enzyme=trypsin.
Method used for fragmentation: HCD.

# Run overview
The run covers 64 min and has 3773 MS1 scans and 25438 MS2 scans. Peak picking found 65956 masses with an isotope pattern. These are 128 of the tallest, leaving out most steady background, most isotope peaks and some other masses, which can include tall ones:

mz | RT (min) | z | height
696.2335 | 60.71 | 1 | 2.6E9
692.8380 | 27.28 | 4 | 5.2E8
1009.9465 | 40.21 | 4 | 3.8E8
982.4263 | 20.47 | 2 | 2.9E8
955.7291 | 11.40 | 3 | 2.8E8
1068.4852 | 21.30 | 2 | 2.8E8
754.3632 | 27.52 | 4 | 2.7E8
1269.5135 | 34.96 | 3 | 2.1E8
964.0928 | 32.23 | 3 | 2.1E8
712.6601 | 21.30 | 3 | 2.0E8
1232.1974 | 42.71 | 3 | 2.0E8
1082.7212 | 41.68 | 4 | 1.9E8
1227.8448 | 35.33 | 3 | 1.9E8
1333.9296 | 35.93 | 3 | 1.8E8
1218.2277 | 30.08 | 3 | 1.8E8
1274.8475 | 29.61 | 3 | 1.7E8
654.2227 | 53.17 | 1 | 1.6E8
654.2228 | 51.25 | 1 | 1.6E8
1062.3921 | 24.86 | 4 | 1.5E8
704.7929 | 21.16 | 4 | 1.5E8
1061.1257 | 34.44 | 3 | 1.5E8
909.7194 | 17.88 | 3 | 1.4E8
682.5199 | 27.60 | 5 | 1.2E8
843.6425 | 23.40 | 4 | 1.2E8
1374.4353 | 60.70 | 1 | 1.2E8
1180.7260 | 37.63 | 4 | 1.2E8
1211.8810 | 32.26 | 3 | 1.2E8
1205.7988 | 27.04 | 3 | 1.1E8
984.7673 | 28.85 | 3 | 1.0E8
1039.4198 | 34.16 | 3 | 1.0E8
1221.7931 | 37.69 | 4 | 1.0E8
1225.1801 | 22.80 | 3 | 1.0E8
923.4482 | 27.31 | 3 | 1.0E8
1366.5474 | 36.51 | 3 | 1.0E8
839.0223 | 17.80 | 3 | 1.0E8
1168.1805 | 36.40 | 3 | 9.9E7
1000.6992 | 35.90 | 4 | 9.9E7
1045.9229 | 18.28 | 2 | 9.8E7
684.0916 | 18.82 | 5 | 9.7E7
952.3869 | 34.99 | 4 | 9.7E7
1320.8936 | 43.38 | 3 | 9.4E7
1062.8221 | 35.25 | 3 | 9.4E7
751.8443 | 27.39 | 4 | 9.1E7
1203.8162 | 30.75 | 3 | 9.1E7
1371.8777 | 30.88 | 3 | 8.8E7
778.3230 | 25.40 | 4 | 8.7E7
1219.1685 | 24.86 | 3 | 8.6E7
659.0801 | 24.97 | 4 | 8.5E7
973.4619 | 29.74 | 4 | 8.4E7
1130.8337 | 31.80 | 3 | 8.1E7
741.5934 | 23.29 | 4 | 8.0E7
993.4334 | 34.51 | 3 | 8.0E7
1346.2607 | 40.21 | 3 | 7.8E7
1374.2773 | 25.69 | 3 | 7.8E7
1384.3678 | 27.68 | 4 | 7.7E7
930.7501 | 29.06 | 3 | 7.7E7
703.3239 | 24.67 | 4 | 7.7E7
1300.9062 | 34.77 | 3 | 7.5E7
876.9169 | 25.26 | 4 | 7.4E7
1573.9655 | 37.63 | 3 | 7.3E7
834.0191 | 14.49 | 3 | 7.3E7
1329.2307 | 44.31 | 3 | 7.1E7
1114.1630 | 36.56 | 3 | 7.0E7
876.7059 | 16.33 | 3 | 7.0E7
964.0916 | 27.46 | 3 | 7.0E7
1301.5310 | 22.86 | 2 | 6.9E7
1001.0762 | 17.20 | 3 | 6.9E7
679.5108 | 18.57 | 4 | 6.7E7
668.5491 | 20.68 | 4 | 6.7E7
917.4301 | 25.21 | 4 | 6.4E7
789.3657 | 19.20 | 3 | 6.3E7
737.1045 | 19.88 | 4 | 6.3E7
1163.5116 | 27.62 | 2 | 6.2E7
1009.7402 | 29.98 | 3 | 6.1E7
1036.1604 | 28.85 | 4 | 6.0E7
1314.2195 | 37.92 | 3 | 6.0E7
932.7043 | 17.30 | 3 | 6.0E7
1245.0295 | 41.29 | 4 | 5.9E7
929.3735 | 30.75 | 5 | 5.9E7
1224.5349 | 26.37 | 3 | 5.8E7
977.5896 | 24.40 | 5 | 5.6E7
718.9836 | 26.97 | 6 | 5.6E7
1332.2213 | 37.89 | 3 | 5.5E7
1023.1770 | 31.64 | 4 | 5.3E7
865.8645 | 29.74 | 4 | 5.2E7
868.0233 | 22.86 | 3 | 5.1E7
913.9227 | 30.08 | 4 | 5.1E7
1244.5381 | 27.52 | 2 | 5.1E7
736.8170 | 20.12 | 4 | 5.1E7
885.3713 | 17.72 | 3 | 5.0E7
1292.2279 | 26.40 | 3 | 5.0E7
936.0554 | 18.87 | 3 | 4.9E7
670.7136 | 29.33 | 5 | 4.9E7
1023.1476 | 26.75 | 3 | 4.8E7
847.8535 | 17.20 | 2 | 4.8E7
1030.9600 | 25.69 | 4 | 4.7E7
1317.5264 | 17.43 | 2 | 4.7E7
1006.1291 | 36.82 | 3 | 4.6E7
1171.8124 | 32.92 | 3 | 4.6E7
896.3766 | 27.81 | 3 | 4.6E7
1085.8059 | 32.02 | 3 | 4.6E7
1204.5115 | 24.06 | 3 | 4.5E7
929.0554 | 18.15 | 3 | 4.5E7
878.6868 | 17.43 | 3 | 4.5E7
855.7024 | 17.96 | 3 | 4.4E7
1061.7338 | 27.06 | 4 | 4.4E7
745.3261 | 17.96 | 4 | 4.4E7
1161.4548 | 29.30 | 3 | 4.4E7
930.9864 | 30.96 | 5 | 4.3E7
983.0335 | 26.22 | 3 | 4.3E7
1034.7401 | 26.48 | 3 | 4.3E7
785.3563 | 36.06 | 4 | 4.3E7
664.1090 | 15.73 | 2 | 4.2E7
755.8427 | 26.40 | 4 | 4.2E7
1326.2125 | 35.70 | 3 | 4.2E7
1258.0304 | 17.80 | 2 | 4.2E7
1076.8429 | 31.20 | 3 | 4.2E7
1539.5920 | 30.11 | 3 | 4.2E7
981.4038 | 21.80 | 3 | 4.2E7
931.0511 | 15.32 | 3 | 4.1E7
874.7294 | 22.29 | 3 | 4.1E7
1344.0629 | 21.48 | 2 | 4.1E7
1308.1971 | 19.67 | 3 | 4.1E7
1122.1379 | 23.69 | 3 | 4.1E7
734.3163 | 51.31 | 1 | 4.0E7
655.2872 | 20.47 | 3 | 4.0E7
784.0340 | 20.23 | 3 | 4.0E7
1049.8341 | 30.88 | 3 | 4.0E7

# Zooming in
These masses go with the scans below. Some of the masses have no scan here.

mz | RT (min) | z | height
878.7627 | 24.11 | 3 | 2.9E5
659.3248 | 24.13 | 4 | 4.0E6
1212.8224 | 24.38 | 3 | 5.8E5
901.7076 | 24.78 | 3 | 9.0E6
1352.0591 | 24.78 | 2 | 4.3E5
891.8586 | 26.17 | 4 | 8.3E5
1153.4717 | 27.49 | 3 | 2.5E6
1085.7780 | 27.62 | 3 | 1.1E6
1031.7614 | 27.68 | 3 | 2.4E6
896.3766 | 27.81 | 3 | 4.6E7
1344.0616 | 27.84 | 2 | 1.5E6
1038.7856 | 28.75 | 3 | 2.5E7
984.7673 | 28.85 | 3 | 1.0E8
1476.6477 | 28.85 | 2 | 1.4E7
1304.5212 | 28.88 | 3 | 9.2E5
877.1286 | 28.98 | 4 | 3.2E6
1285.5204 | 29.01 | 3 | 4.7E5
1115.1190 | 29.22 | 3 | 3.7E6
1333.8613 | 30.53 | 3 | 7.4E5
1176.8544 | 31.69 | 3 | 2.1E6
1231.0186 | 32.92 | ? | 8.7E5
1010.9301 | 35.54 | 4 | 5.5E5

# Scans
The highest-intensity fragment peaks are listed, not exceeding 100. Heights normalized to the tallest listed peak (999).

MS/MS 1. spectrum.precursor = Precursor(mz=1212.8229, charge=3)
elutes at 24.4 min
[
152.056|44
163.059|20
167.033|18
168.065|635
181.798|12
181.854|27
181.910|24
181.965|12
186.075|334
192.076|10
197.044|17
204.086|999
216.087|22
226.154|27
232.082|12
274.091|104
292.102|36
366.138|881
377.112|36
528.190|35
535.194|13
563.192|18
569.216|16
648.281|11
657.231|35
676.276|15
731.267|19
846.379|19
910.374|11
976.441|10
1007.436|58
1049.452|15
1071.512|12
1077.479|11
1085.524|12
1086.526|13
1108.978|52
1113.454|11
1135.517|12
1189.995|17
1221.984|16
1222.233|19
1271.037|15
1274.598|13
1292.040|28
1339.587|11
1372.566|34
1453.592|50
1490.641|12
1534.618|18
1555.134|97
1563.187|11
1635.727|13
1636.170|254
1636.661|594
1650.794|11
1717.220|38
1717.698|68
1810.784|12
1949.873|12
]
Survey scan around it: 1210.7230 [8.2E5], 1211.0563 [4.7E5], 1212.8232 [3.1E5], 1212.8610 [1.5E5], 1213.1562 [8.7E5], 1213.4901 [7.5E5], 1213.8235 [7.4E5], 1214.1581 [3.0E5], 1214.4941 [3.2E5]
Ranking:
1. TC(cam)DWLPKPNM(ox)SASC(cam)K, glycosylated (about 1826 Da of glycan, composition uncertain) - 90%
Peak assignments:
168.065  ox HexNAc-2H2O
186.075  ox HexNAc-H2O
204.086  ox HexNAc
226.154  internal PK
366.138  ox HexHexNAc
377.112  b3
528.190  ox Hex2HexNAc
535.194  a4
563.192  b4
648.281  a5
676.276  b5
846.379  y8-CH4SO
910.374  y8
1007.436  Y1(2+)
1108.978  Y2(2+)
1135.517  y10
1189.995  Y3(2+)
1271.037  Y4(2+)
1810.784  Y0

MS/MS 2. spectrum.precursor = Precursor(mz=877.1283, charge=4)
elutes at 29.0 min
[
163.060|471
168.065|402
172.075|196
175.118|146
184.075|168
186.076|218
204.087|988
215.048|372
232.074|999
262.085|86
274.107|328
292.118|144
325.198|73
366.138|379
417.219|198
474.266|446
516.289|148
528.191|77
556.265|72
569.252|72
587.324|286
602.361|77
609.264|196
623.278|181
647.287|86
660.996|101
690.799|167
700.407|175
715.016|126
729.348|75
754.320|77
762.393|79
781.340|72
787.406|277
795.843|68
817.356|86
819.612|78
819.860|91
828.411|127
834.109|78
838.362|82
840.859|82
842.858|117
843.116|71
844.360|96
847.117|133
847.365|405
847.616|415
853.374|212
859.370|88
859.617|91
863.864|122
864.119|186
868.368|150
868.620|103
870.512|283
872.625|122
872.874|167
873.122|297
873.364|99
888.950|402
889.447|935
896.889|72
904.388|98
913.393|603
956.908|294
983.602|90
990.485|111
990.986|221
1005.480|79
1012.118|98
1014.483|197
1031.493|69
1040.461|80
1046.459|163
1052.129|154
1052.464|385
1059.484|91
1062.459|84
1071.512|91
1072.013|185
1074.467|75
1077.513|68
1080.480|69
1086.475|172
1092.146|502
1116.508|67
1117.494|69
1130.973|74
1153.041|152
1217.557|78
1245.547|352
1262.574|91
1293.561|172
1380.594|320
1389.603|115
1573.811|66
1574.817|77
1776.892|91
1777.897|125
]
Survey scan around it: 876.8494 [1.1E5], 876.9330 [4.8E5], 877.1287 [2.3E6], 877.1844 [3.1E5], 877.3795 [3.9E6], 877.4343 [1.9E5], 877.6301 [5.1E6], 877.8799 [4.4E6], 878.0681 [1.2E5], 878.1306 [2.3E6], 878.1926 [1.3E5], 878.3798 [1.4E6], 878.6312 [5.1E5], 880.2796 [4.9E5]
Ranking:
1. NM(ox)SNQLGLLAVNQR carrying about 1931 Da of N-glycan of unsettled composition, taking the precursor as the M+1 isotope peak - 90%
Peak assignments:
168.065  ox HexNAc-2H2O
175.118  y1
186.076  ox HexNAc-H2O
204.087  ox HexNAc
262.085  b2
366.138  ox HexHexNAc
417.219  y3
516.289  y4
528.191  ox Hex2HexNAc
587.324  y5
700.407  y6
787.406  Y0(2+)
870.512  y8
888.950  Y1(2+)
983.602  y9
990.485  Y2(2+)
990.986  Y2(2+)+i
1071.512  Y3(2+)
1072.013  Y3(2+)+i
1573.811  Y0
1574.817  Y0+i
1776.892  Y1
1777.897  Y1+i

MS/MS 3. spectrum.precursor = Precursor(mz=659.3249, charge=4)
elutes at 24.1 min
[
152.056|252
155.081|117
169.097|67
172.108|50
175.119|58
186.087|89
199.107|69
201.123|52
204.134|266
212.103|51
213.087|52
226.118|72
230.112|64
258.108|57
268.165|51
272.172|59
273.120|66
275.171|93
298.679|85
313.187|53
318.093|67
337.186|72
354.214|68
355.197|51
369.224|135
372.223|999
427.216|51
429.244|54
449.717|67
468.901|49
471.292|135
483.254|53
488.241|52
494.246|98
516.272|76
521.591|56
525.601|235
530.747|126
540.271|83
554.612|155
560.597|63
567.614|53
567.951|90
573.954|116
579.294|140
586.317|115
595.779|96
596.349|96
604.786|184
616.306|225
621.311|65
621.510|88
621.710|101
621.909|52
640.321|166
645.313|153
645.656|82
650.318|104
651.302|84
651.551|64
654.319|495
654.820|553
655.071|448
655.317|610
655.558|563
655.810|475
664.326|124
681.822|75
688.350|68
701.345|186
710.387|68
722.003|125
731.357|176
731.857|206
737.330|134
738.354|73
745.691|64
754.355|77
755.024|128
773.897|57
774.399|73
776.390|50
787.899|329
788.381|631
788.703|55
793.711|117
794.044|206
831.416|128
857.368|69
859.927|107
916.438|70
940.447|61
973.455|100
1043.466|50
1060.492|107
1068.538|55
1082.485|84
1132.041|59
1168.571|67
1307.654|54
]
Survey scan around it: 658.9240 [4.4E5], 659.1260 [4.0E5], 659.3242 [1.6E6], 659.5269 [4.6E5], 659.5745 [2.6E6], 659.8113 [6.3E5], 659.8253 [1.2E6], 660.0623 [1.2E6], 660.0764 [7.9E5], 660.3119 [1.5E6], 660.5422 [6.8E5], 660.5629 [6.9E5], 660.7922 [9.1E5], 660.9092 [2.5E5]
Ranking:
1. RAEHQDKVDEVPGLSGQSDDVPAGK - 99%
Peak assignments:
155.081  internal PG
169.097  internal PA
186.087  internal GQ
201.123  internal LS
204.134  y2
226.118  internal PAG
268.165  internal PGL
273.120  internal SGQ
275.171  y3
318.093  internal SDD
354.214  y4-H2O
355.197  y4-NH3
372.223  y4
449.717  y9-H2O(2+)
468.901  b12(3+)
471.292  y5
494.246  b4
525.601  b14(3+)
530.747  y11(2+)
540.271  b9(2+)
554.612  b15(3+)
586.317  y6
595.779  b10-H2O(2+)
604.786  b10(2+)
616.306  b17(3+)
645.313  b18(3+)
654.319  b11(2+)
654.820  prec-H2O(4+)
655.071  prec-NH3(4+)
655.317  y14-H2O(2+)
655.810  y14-NH3(2+)
664.326  y14(2+)
701.345  y7
722.003  b20(3+)
731.357  b13(2+)
731.857  b13(2+)+i
737.330  b6
755.024  b21(3+)
787.899  b14(2+)
788.381  y8
831.416  b15(2+)
859.927  b16(2+)
916.438  y9
973.455  y10
1043.466  y11-NH3
1060.492  y11
1082.485  b20(2+)
1132.041  b21(2+)

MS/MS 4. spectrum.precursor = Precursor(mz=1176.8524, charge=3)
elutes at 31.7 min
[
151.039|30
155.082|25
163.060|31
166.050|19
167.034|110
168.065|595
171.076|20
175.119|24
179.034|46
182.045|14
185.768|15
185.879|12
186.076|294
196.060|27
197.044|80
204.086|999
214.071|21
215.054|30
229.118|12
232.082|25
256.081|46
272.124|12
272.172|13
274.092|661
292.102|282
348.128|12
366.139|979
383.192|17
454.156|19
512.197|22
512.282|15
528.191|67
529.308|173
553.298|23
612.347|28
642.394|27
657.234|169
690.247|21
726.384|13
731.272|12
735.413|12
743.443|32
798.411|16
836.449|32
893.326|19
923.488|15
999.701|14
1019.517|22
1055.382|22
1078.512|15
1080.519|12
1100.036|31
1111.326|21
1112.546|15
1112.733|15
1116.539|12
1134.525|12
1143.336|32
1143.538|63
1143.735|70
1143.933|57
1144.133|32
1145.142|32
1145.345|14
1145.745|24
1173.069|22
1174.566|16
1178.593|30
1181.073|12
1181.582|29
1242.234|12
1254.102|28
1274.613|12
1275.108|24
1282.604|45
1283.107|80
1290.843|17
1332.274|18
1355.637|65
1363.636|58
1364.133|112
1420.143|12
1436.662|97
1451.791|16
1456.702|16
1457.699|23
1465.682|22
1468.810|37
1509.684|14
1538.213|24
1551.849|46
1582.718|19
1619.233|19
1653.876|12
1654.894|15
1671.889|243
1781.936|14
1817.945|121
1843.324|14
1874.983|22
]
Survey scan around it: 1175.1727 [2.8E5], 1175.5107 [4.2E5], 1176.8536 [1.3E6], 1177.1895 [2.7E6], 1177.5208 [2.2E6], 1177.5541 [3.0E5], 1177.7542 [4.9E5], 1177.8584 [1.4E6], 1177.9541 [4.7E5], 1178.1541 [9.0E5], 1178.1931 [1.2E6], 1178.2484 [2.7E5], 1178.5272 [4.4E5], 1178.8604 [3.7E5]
Ranking:
1. VEAAQN(HexNAc4Hex5Fuc1NeuAc1)LTLPGSLR - 90%
Peak assignments:
155.082  internal PG
168.065  ox HexNAc-2H2O
175.119  y1
186.076  ox HexNAc-H2O
204.086  ox HexNAc
229.118  b2
272.124  internal EAA
274.092  ox NeuAc-H2O
292.102  ox NeuAc
366.139  ox HexHexNAc
512.197  ox HexHexNAcFuc
512.282  y5-NH3
528.191  ox Hex2HexNAc
529.308  y5
612.347  y12-NH3(2+)
642.394  y6
657.234  ox HexHexNAcNeuAc
726.384  b7
743.443  y7
836.449  Y1(2+)
923.488  b9-NH3
1100.036  Y4(2+)
1181.073  Y5(2+)
1181.582  Y5(2+)+i
1468.810  Y0
1671.889  Y1
1817.945  Y1+Fuc
1874.983  Y2

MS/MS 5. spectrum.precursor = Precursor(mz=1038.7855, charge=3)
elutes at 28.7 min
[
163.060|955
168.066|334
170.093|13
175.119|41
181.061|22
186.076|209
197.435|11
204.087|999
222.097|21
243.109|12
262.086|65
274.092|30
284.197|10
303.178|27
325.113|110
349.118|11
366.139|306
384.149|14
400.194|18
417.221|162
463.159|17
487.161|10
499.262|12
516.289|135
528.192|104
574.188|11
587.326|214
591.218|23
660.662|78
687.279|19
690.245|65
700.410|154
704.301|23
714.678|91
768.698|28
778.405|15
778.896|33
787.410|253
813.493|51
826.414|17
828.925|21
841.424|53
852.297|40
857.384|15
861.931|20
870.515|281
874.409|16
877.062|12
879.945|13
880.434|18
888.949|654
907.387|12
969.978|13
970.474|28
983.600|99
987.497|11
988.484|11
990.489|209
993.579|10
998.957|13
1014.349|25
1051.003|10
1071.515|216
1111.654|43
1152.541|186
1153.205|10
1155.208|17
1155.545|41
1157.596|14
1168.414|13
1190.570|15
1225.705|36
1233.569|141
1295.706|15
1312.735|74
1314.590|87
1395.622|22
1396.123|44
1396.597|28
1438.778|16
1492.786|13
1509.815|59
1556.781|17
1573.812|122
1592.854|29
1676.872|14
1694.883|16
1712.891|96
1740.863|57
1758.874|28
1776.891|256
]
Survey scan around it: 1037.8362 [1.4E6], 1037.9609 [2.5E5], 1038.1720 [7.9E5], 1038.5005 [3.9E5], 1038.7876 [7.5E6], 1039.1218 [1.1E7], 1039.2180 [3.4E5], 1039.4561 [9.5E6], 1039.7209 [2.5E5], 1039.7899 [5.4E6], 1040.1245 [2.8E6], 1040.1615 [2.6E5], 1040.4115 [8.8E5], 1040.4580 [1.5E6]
Ranking:
1. N(HexNAc2Hex7)M(ox)SNQLGLLAVNQR - 90%
Peak assignments:
168.066  ox HexNAc-2H2O
175.119  y1
186.076  ox HexNAc-H2O
204.087  ox HexNAc
243.109  internal NQ
262.086  b2
284.197  internal LGL
303.178  y2
349.118  b3
366.139  ox HexHexNAc
400.194  y3-NH3
417.221  y3
463.159  b4
499.262  y4-NH3
516.289  y4
528.192  ox Hex2HexNAc
574.188  b5-NH3
587.326  y5
591.218  b5
660.662  Y2(3+)
687.279  b6-NH3
700.410  y6
704.301  b6
714.678  Y3(3+)
768.698  Y4(3+)
787.410  Y0(2+)
813.493  y7
857.384  b8-NH3
870.515  y8
874.409  b8
888.949  Y1(2+)
970.474  b9-NH3
983.600  y9
987.497  b9
990.489  Y2(2+)
1071.515  Y3(2+)
1111.654  y10
1152.541  Y4(2+)
1157.596  b11
1225.705  y11
1233.569  Y5(2+)
1295.706  y12-NH3
1312.735  y12
1573.812  Y0
1776.891  Y1

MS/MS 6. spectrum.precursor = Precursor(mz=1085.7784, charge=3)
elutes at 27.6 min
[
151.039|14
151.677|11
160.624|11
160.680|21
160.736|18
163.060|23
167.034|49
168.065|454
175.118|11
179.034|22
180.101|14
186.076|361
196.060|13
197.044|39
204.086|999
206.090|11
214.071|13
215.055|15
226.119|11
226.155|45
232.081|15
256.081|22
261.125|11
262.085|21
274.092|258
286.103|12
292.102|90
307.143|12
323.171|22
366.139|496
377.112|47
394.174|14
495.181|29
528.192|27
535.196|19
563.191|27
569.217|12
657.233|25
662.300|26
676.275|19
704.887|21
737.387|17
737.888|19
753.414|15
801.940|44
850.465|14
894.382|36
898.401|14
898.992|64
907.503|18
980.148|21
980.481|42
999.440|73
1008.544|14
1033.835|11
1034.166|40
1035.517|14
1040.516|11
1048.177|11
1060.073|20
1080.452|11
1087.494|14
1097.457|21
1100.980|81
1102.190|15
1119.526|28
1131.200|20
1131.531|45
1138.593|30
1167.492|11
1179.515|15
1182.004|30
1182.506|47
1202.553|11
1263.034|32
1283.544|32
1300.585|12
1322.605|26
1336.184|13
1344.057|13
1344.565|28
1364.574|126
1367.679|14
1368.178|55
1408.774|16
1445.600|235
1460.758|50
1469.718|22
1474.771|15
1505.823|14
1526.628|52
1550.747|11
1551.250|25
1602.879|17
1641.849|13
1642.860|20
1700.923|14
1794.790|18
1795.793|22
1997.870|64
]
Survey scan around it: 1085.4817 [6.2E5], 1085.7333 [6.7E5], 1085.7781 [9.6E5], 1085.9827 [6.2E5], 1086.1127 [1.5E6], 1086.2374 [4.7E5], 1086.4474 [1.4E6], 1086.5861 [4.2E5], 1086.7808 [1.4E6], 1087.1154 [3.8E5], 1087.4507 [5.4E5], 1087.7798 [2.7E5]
Ranking:
1. TC(cam)DWLPKPNMSASC(cam)K with an N-glycan of about 1461 Da, composition not settled - 90%
Peak assignments:
168.065  ox HexNAc-2H2O
186.076  ox HexNAc-H2O
204.086  ox HexNAc
226.155  internal PK
262.085  b2
307.143  y2
366.139  ox HexHexNAc
377.112  b3
394.174  y3
528.192  ox Hex2HexNAc
535.196  a4
563.191  b4
676.275  b5
894.382  y8
999.440  Y1(2+)
1100.980  Y2(2+)
1119.526  y10
1182.004  Y3(2+)
1182.506  Y3(2+)+i
1263.034  Y4(2+)
1344.057  Y5(2+)
1344.565  Y5(2+)+i
1794.790  Y0
1795.793  Y0+i
1997.870  Y1

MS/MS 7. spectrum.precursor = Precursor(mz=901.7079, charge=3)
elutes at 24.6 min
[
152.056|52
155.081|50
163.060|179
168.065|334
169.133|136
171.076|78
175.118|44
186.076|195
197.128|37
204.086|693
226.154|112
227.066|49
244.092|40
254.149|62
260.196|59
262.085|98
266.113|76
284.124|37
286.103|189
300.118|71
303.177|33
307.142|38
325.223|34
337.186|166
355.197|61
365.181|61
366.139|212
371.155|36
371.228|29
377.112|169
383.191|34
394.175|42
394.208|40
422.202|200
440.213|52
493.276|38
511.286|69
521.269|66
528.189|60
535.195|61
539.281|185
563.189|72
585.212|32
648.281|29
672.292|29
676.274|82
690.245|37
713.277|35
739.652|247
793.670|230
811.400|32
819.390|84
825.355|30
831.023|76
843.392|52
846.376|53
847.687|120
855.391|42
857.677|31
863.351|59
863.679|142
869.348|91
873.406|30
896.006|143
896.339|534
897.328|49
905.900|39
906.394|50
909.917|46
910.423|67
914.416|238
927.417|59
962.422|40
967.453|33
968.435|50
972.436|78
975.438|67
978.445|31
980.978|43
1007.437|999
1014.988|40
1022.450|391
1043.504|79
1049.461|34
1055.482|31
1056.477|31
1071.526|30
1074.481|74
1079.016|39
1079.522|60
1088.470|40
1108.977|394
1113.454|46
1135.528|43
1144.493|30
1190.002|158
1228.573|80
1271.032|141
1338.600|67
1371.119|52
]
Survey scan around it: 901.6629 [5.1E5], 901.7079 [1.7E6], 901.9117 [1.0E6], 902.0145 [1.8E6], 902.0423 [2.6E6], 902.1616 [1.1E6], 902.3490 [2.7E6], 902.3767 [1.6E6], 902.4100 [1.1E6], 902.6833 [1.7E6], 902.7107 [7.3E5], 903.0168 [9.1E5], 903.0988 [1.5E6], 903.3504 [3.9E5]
Ranking:
1. TC(cam)DWLPKPN(HexNAc2Hex3)M(ox)SASC(cam)K - 90%
Peak assignments:
168.065  ox HexNAc-2H2O
186.076  ox HexNAc-H2O
204.086  ox HexNAc
226.154  internal PK
262.085  b2
307.142  y2
366.139  ox HexHexNAc
377.112  b3
394.175  y3
528.189  ox Hex2HexNAc
535.195  a4
563.189  b4
648.281  a5
676.274  b5
739.652  Y2(3+)
793.670  Y3(3+)
846.376  y14-H2O(2+)
847.687  Y4(3+)
905.900  Y0(2+)
906.394  Y0(2+)+i
1007.437  Y1(2+)
1071.526  y10-CH4SO
1108.977  Y2(2+)
1135.528  y10
1190.002  Y3(2+)
1271.032  Y4(2+)

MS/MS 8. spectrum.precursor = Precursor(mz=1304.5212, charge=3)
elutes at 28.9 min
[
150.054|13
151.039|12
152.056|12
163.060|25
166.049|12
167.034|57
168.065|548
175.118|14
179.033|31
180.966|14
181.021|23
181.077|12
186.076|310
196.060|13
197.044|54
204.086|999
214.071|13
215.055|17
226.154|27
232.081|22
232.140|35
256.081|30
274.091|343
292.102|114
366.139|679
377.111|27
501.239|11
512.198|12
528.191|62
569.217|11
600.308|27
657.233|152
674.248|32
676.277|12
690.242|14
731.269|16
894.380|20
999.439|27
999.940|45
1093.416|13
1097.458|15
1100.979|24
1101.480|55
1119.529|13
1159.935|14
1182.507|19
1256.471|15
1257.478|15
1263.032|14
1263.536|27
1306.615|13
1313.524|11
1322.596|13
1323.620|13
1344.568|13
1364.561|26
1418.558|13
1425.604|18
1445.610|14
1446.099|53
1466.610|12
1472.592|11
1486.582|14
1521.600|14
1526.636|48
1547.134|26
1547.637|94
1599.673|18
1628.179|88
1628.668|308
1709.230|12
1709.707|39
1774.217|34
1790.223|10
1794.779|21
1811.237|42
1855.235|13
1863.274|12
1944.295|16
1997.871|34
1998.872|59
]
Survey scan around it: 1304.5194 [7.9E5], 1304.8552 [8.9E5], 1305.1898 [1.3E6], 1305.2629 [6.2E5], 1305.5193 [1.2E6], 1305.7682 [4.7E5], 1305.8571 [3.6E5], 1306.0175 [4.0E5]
Ranking:
1. TC(cam)DWLPKPNMSASC(cam)K with an N-glycan of about 2117 Da, composition not settled - 90%
Peak assignments:
168.065  ox HexNAc-2H2O
186.076  ox HexNAc-H2O
204.086  ox HexNAc
226.154  internal PK
274.091  ox NeuAc-H2O
292.102  ox NeuAc
366.139  ox HexHexNAc
377.111  b3
528.191  ox Hex2HexNAc
657.233  ox HexHexNAcNeuAc
676.277  b5
894.380  y8
999.439  Y1(2+)
999.940  Y1(2+)+i
1100.979  Y2(2+)
1101.480  Y2(2+)+i
1119.529  y10
1263.032  Y4(2+)
1263.536  Y4(2+)+i
1794.779  Y0
1997.871  Y1
1998.872  Y1+i

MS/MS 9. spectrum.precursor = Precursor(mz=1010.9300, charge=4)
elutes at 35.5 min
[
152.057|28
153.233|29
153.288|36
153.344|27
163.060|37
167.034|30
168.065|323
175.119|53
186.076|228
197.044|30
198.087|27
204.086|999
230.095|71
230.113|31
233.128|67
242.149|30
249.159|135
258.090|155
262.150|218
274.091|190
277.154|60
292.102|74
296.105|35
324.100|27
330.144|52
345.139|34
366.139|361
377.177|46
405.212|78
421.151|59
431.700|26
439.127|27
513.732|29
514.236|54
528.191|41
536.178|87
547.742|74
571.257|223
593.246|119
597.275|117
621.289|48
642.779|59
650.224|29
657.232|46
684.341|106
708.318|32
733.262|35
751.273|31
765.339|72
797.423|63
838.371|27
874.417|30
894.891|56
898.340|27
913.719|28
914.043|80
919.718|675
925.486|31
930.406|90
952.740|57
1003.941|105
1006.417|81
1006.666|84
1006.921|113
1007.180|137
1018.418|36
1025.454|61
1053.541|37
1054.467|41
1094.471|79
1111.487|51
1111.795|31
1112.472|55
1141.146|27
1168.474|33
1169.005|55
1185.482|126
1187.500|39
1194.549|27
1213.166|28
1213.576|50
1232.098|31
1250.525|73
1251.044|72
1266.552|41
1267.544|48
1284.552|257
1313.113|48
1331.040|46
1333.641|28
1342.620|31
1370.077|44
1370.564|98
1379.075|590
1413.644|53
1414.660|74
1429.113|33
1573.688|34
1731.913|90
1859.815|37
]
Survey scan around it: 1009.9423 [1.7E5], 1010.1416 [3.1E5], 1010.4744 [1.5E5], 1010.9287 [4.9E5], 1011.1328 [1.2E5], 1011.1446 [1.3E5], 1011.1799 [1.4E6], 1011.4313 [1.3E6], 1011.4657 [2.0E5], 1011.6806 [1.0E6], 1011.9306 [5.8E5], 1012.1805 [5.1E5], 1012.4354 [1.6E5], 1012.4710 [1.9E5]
Ranking:
1. YIQTDSGPYC(cam)VPC(cam)YDNTFANTC(cam)AEC(cam)QQLIGHDSR - 99%
Peak assignments:
175.119  y1
230.095  internal PC(cam)-CO
230.113  internal QT
242.149  internal IQ
249.159  a2
258.090  internal PC(cam)
262.150  y2
277.154  b2
296.105  internal YC(cam)-CO
324.100  internal YC(cam)
345.139  internal QTD
377.177  y3
405.212  b3
421.151  internal PYC(cam)
439.127  internal C(cam)YD
514.236  y4
536.178  internal PC(cam)YD
571.257  y5
621.289  b5
650.224  internal PC(cam)YDN
684.341  y6
708.318  b6
751.273  internal PC(cam)YDNT
765.339  b7
797.423  y7
894.891  y15(2+)
919.718  y23(3+)
925.486  y8
930.406  y16(2+)
952.740  y24(3+)
1003.941  y17(2+)
1006.417  prec-H2O(4+)
1006.666  prec-NH3(4+)
1006.921  prec-NH3(4+)+i
1007.180  prec-NH3(4+)+2i
1025.454  b9
1053.541  y9
1054.467  y18(2+)
1111.487  y19(2+)
1111.795  y28(3+)
1169.005  y20(2+)
1185.482  b10
1213.576  y10
1250.525  y21(2+)
1266.552  b11-H2O
1284.552  b11
1342.620  y11
1370.077  y23-H2O(2+)
1370.564  y23-NH3(2+)
1379.075  y23(2+)
1413.644  y12
1414.660  y12+i
1573.688  y13
1859.815  y16

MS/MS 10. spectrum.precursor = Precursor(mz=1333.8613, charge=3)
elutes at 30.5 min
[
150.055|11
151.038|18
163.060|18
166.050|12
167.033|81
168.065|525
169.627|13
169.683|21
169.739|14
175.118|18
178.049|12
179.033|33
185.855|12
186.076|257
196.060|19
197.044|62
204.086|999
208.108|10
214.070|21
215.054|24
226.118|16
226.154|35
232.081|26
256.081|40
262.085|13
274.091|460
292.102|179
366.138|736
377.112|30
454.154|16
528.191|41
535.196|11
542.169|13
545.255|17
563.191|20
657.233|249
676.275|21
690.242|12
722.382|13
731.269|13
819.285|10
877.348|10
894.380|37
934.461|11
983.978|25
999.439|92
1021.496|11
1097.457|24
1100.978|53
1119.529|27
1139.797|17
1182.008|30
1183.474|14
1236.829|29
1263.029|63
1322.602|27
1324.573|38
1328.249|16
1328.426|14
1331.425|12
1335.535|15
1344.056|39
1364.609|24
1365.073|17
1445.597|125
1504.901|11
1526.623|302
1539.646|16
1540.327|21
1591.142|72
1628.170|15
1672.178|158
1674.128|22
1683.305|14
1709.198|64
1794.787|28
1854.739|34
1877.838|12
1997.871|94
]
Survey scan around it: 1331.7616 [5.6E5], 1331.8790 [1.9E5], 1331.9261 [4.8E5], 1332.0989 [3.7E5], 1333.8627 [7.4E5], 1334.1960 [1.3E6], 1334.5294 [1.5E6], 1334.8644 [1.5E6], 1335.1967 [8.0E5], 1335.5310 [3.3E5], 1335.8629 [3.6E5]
Ranking:
1. TC(cam)DWLPKPN(HexNAc4Hex5NeuAc2)MSASC(cam)K - 90%
Peak assignments:
168.065  ox HexNAc-2H2O
186.076  ox HexNAc-H2O
204.086  ox HexNAc
226.154  internal PK
262.085  b2
274.091  ox NeuAc-H2O
292.102  ox NeuAc
366.138  ox HexHexNAc
377.112  b3
528.191  ox Hex2HexNAc
535.196  a4
563.191  b4
657.233  ox HexHexNAcNeuAc
676.275  b5
877.348  y8-NH3
894.380  y8
999.439  Y1(2+)
1100.978  Y2(2+)
1119.529  y10
1182.008  Y3(2+)
1263.029  Y4(2+)
1344.056  Y5(2+)
1794.787  Y0
1997.871  Y1

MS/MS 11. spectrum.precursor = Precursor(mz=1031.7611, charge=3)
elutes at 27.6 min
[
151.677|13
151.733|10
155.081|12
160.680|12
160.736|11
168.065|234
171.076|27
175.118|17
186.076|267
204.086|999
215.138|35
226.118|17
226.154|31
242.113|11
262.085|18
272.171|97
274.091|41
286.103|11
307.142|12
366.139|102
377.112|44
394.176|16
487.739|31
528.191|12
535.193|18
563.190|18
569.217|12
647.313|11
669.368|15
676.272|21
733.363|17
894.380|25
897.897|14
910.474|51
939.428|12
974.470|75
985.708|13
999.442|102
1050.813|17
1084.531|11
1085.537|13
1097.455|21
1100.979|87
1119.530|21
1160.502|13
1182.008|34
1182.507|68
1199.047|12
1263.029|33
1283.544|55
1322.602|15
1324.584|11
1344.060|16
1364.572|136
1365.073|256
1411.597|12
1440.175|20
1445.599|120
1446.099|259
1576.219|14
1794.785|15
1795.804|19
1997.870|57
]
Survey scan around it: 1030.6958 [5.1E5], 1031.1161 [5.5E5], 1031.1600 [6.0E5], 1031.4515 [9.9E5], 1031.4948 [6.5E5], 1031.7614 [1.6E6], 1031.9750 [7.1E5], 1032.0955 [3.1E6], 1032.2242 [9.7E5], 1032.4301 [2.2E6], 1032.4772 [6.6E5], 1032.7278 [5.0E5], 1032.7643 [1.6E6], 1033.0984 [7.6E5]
Ranking:
1. TC(cam)DWLPKPN(HexNAc4Hex3)MSASC(cam)K - 90%
Peak assignments:
168.065  ox HexNAc-2H2O
186.076  ox HexNAc-H2O
204.086  ox HexNAc
226.154  internal PK
262.085  b2
307.142  y2
366.139  ox HexHexNAc
377.112  b3
394.176  y3
528.191  ox Hex2HexNAc
535.193  a4
563.190  b4
676.272  b5
894.380  y8
897.897  Y0(2+)
999.442  Y1(2+)
1100.979  Y2(2+)
1119.530  y10
1182.008  Y3(2+)
1182.507  Y3(2+)+i
1263.029  Y4(2+)
1344.060  Y5(2+)
1794.785  Y0
1997.870  Y1

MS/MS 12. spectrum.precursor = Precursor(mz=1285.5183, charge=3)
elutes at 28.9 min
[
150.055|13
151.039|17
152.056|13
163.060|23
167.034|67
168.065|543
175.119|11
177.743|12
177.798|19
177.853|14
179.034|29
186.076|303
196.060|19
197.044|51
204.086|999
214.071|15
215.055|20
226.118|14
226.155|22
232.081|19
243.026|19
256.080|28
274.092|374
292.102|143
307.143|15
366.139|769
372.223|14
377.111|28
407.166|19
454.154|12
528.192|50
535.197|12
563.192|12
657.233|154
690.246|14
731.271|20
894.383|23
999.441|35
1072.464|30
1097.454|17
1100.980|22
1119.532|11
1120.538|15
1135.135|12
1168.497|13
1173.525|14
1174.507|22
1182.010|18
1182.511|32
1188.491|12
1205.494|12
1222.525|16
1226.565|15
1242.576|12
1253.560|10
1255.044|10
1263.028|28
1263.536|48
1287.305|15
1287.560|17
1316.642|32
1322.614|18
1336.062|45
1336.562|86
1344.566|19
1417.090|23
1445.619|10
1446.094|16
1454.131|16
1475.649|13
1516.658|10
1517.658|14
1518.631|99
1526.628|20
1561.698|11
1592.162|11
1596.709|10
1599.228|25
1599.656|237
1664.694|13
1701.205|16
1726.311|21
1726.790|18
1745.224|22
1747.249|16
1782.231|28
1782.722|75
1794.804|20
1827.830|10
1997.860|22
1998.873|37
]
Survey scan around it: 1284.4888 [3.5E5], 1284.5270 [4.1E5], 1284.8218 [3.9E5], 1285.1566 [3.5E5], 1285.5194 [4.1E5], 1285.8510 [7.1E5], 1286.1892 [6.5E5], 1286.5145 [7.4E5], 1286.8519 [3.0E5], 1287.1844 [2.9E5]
Ranking:
1. TC(cam)DWLPKPN(HexNAc4Hex5Fuc1NeuAc1)MSASC(cam)K - 90%
Peak assignments:
168.065  ox HexNAc-2H2O
186.076  ox HexNAc-H2O
204.086  ox HexNAc
226.155  internal PK
274.092  ox NeuAc-H2O
292.102  ox NeuAc
307.143  y2
366.139  ox HexHexNAc
377.111  b3
528.192  ox Hex2HexNAc
535.197  a4
563.192  b4
657.233  ox HexHexNAcNeuAc
894.383  y8
999.441  Y1(2+)
1072.464  Y1+Fuc(2+)
1100.980  Y2(2+)
1119.532  y10
1120.538  y10+i
1182.010  Y3(2+)
1182.511  Y3(2+)+i
1263.028  Y4(2+)
1263.536  Y4(2+)+i
1794.804  Y0
1997.860  Y1
1998.873  Y1+i

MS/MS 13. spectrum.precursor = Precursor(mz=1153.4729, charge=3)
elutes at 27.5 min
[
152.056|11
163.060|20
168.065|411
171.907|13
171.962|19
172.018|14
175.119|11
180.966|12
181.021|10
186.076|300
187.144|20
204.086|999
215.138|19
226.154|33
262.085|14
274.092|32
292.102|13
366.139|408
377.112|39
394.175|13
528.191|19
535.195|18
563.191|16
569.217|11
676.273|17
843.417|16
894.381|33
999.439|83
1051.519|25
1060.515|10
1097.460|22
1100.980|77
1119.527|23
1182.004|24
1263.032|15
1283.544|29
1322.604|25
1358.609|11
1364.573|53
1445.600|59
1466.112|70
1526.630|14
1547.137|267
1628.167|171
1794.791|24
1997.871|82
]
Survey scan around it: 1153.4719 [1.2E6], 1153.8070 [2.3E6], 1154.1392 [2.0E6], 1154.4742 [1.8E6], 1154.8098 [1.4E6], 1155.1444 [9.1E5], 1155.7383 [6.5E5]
Ranking:
1. TC(cam)DWLPKPNMSASC(cam)K, glycosylated (about 1664 Da of glycan, composition uncertain) - 90%
Peak assignments:
168.065  ox HexNAc-2H2O
186.076  ox HexNAc-H2O
204.086  ox HexNAc
226.154  internal PK
262.085  b2
366.139  ox HexHexNAc
377.112  b3
394.175  y3
528.191  ox Hex2HexNAc
535.195  a4
563.191  b4
676.273  b5
894.381  y8
999.439  Y1(2+)
1100.980  Y2(2+)
1119.527  y10
1182.004  Y3(2+)
1263.032  Y4(2+)
1794.791  Y0
1997.871  Y1

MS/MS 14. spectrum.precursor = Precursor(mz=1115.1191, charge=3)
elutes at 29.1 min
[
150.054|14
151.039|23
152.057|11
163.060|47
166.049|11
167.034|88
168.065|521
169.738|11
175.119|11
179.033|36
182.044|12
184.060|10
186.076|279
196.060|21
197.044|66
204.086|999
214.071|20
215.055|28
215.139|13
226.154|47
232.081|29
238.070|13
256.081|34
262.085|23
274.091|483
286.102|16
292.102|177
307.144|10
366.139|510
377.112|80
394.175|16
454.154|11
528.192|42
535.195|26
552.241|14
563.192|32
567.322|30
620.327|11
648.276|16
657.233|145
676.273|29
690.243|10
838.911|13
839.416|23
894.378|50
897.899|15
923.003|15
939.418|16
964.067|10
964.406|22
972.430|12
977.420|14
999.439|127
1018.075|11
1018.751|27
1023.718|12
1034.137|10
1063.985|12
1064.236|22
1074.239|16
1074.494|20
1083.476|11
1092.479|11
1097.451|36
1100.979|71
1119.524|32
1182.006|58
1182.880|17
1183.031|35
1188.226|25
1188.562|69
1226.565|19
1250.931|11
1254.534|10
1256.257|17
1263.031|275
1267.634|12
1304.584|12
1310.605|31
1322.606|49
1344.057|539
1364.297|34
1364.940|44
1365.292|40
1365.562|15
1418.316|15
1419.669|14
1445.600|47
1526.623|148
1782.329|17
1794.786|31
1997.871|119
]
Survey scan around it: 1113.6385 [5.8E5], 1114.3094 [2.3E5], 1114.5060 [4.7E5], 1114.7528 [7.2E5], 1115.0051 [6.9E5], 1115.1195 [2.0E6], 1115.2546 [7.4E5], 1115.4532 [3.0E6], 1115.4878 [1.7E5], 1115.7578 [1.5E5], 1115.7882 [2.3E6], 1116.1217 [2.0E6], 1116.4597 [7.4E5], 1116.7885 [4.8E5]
Ranking:
1. TC(cam)DWLPKPN(HexNAc3Hex4NeuAc1)MSASC(cam)K - 90%
Peak assignments:
168.065  ox HexNAc-2H2O
186.076  ox HexNAc-H2O
204.086  ox HexNAc
226.154  internal PK
262.085  b2
274.091  ox NeuAc-H2O
292.102  ox NeuAc
307.144  y2
366.139  ox HexHexNAc
377.112  b3
394.175  y3
528.192  ox Hex2HexNAc
535.195  a4
552.241  y5
563.192  b4
648.276  a5
657.233  ox HexHexNAcNeuAc
676.273  b5
894.378  y8
897.899  Y0(2+)
999.439  Y1(2+)
1100.979  Y2(2+)
1119.524  y10
1182.006  Y3(2+)
1263.031  Y4(2+)
1344.057  Y5(2+)
1794.786  Y0
1997.871  Y1

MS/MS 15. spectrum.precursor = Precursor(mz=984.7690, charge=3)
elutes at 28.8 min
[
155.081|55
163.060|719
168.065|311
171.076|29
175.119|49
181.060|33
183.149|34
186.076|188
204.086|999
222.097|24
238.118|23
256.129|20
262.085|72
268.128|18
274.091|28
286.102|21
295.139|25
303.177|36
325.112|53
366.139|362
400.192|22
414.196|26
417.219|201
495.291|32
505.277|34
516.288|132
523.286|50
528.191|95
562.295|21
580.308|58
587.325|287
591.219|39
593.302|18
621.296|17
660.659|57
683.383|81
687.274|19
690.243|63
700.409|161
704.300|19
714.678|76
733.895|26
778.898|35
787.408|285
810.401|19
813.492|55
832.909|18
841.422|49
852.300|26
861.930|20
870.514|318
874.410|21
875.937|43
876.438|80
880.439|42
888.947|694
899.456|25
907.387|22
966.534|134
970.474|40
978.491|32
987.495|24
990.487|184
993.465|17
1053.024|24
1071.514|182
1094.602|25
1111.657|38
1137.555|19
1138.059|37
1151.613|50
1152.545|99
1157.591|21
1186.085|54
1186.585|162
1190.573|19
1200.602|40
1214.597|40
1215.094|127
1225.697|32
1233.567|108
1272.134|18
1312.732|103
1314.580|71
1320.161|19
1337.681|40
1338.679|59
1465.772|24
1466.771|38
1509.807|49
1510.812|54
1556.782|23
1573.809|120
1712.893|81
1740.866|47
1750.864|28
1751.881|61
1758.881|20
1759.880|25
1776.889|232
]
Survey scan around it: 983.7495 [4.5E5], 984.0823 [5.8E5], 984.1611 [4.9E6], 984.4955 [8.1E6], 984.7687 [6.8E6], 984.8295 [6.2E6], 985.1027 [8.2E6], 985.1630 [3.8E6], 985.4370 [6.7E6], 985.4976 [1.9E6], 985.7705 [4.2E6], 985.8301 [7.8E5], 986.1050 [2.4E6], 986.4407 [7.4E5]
Ranking:
1. N(HexNAc2Hex6)M(ox)SNQLGLLAVNQR - 90%
Peak assignments:
168.065  ox HexNAc-2H2O
175.119  y1
186.076  ox HexNAc-H2O
204.086  ox HexNAc
262.085  b2
303.177  y2
366.139  ox HexHexNAc
400.192  y3-NH3
417.219  y3
516.288  y4
528.191  ox Hex2HexNAc
587.325  y5
591.219  b5
660.659  Y2(3+)
683.383  y6-NH3
687.274  b6-NH3
700.409  y6
704.300  b6
714.678  Y3(3+)
787.408  Y0(2+)
813.492  y7
870.514  y8
874.410  b8
888.947  Y1(2+)
987.495  b9
990.487  Y2(2+)
1071.514  Y3(2+)
1111.657  y10
1152.545  Y4(2+)
1157.591  b11
1225.697  y11
1233.567  Y5(2+)
1312.732  y12
1573.809  Y0
1776.889  Y1

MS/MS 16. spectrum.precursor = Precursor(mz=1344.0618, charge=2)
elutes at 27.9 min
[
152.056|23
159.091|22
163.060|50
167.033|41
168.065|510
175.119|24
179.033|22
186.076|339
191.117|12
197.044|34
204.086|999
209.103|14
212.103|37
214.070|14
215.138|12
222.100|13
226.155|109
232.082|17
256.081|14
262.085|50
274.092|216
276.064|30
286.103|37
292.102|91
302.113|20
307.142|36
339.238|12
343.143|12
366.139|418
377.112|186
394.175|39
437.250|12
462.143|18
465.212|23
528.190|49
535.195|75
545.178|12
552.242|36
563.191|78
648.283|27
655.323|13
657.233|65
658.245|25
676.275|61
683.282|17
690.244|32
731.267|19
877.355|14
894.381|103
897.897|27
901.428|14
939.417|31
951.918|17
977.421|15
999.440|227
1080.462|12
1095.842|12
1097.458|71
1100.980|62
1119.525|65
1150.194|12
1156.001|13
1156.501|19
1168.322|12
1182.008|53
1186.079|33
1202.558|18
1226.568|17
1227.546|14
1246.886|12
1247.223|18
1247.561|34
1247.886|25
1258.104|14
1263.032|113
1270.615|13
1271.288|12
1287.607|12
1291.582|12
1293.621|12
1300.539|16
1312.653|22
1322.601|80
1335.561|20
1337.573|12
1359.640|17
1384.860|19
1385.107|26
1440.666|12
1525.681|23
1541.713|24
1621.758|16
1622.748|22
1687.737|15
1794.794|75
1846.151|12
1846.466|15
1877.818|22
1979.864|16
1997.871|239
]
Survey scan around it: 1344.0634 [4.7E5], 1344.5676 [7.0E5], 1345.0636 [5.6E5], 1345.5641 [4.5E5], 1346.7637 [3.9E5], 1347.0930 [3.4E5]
Ranking:
1. TC(cam)DWLPKPNMSASC(cam)K, glycosylated (about 892 Da of glycan, composition uncertain) - 90%
Peak assignments:
159.091  imm W
168.065  ox HexNAc-2H2O
186.076  ox HexNAc-H2O
204.086  ox HexNAc
212.103  internal PN
226.155  internal PK
262.085  b2
276.064  internal C(cam)D
302.113  internal DW
307.142  y2
339.238  internal LPK
343.143  internal PNM
366.139  ox HexHexNAc
377.112  b3
394.175  y3
437.250  internal PKPN
462.143  internal C(cam)DW
465.212  y4
528.190  ox Hex2HexNAc
535.195  a4
545.178  b4-H2O
552.242  y5
563.191  b4
648.283  a5
655.323  internal PKPNMS
676.275  b5
683.282  y6
877.355  y8-NH3
894.381  y8
897.897  Y0(2+)
901.428  b7
999.440  Y1(2+)
1100.980  Y2(2+)
1119.525  y10
1182.008  Y3(2+)
1263.032  Y4(2+)
1794.794  Y0
1997.871  Y1

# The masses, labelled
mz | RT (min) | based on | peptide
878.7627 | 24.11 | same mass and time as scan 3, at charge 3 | RAEHQDKVDEVPGLSGQSDDVPAGK
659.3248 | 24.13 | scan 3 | RAEHQDKVDEVPGLSGQSDDVPAGK
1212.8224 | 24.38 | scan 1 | TC(cam)DWLPKPNM(ox)SASC(cam)K with an N-glycan of about 1826 Da, composition not settled
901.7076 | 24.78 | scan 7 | TC(cam)DWLPKPN(HexNAc2Hex3)M(ox)SASC(cam)K
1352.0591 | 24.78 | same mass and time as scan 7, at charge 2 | TC(cam)DWLPKPN(HexNAc2Hex3)M(ox)SASC(cam)K
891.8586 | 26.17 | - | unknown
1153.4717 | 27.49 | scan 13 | TC(cam)DWLPKPNMSASC(cam)K with an N-glycan of about 1664 Da, composition not settled
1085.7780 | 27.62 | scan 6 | TC(cam)DWLPKPNMSASC(cam)K with an N-glycan of about 1461 Da, composition not settled
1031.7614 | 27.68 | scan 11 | TC(cam)DWLPKPN(HexNAc4Hex3)MSASC(cam)K
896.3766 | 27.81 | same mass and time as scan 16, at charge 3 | TC(cam)DWLPKPNMSASC(cam)K plus an N-glycan near 892 Da; its composition is open
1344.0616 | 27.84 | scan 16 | TC(cam)DWLPKPNMSASC(cam)K with an N-glycan of about 892 Da, composition not settled
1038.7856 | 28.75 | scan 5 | N(HexNAc2Hex7)M(ox)SNQLGLLAVNQR
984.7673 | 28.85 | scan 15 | N(HexNAc2Hex6)M(ox)SNQLGLLAVNQR
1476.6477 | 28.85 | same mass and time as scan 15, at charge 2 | N(HexNAc2Hex6)M(ox)SNQLGLLAVNQR
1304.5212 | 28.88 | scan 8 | TC(cam)DWLPKPNMSASC(cam)K, glycosylated (about 2117 Da of glycan, composition uncertain)
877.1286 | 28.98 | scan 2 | NM(ox)SNQLGLLAVNQR with an N-glycan of about 1931 Da, composition not settled, taking the precursor as the M+1 isotope peak
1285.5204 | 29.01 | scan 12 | TC(cam)DWLPKPN(HexNAc4Hex5Fuc1NeuAc1)MSASC(cam)K
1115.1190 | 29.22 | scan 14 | TC(cam)DWLPKPN(HexNAc3Hex4NeuAc1)MSASC(cam)K
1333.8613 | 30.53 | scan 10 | TC(cam)DWLPKPN(HexNAc4Hex5NeuAc2)MSASC(cam)K
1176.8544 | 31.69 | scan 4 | VEAAQN(HexNAc4Hex5Fuc1NeuAc1)LTLPGSLR
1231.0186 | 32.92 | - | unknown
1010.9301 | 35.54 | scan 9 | YIQTDSGPYC(cam)VPC(cam)YDNTFANTC(cam)AEC(cam)QQLIGHDSR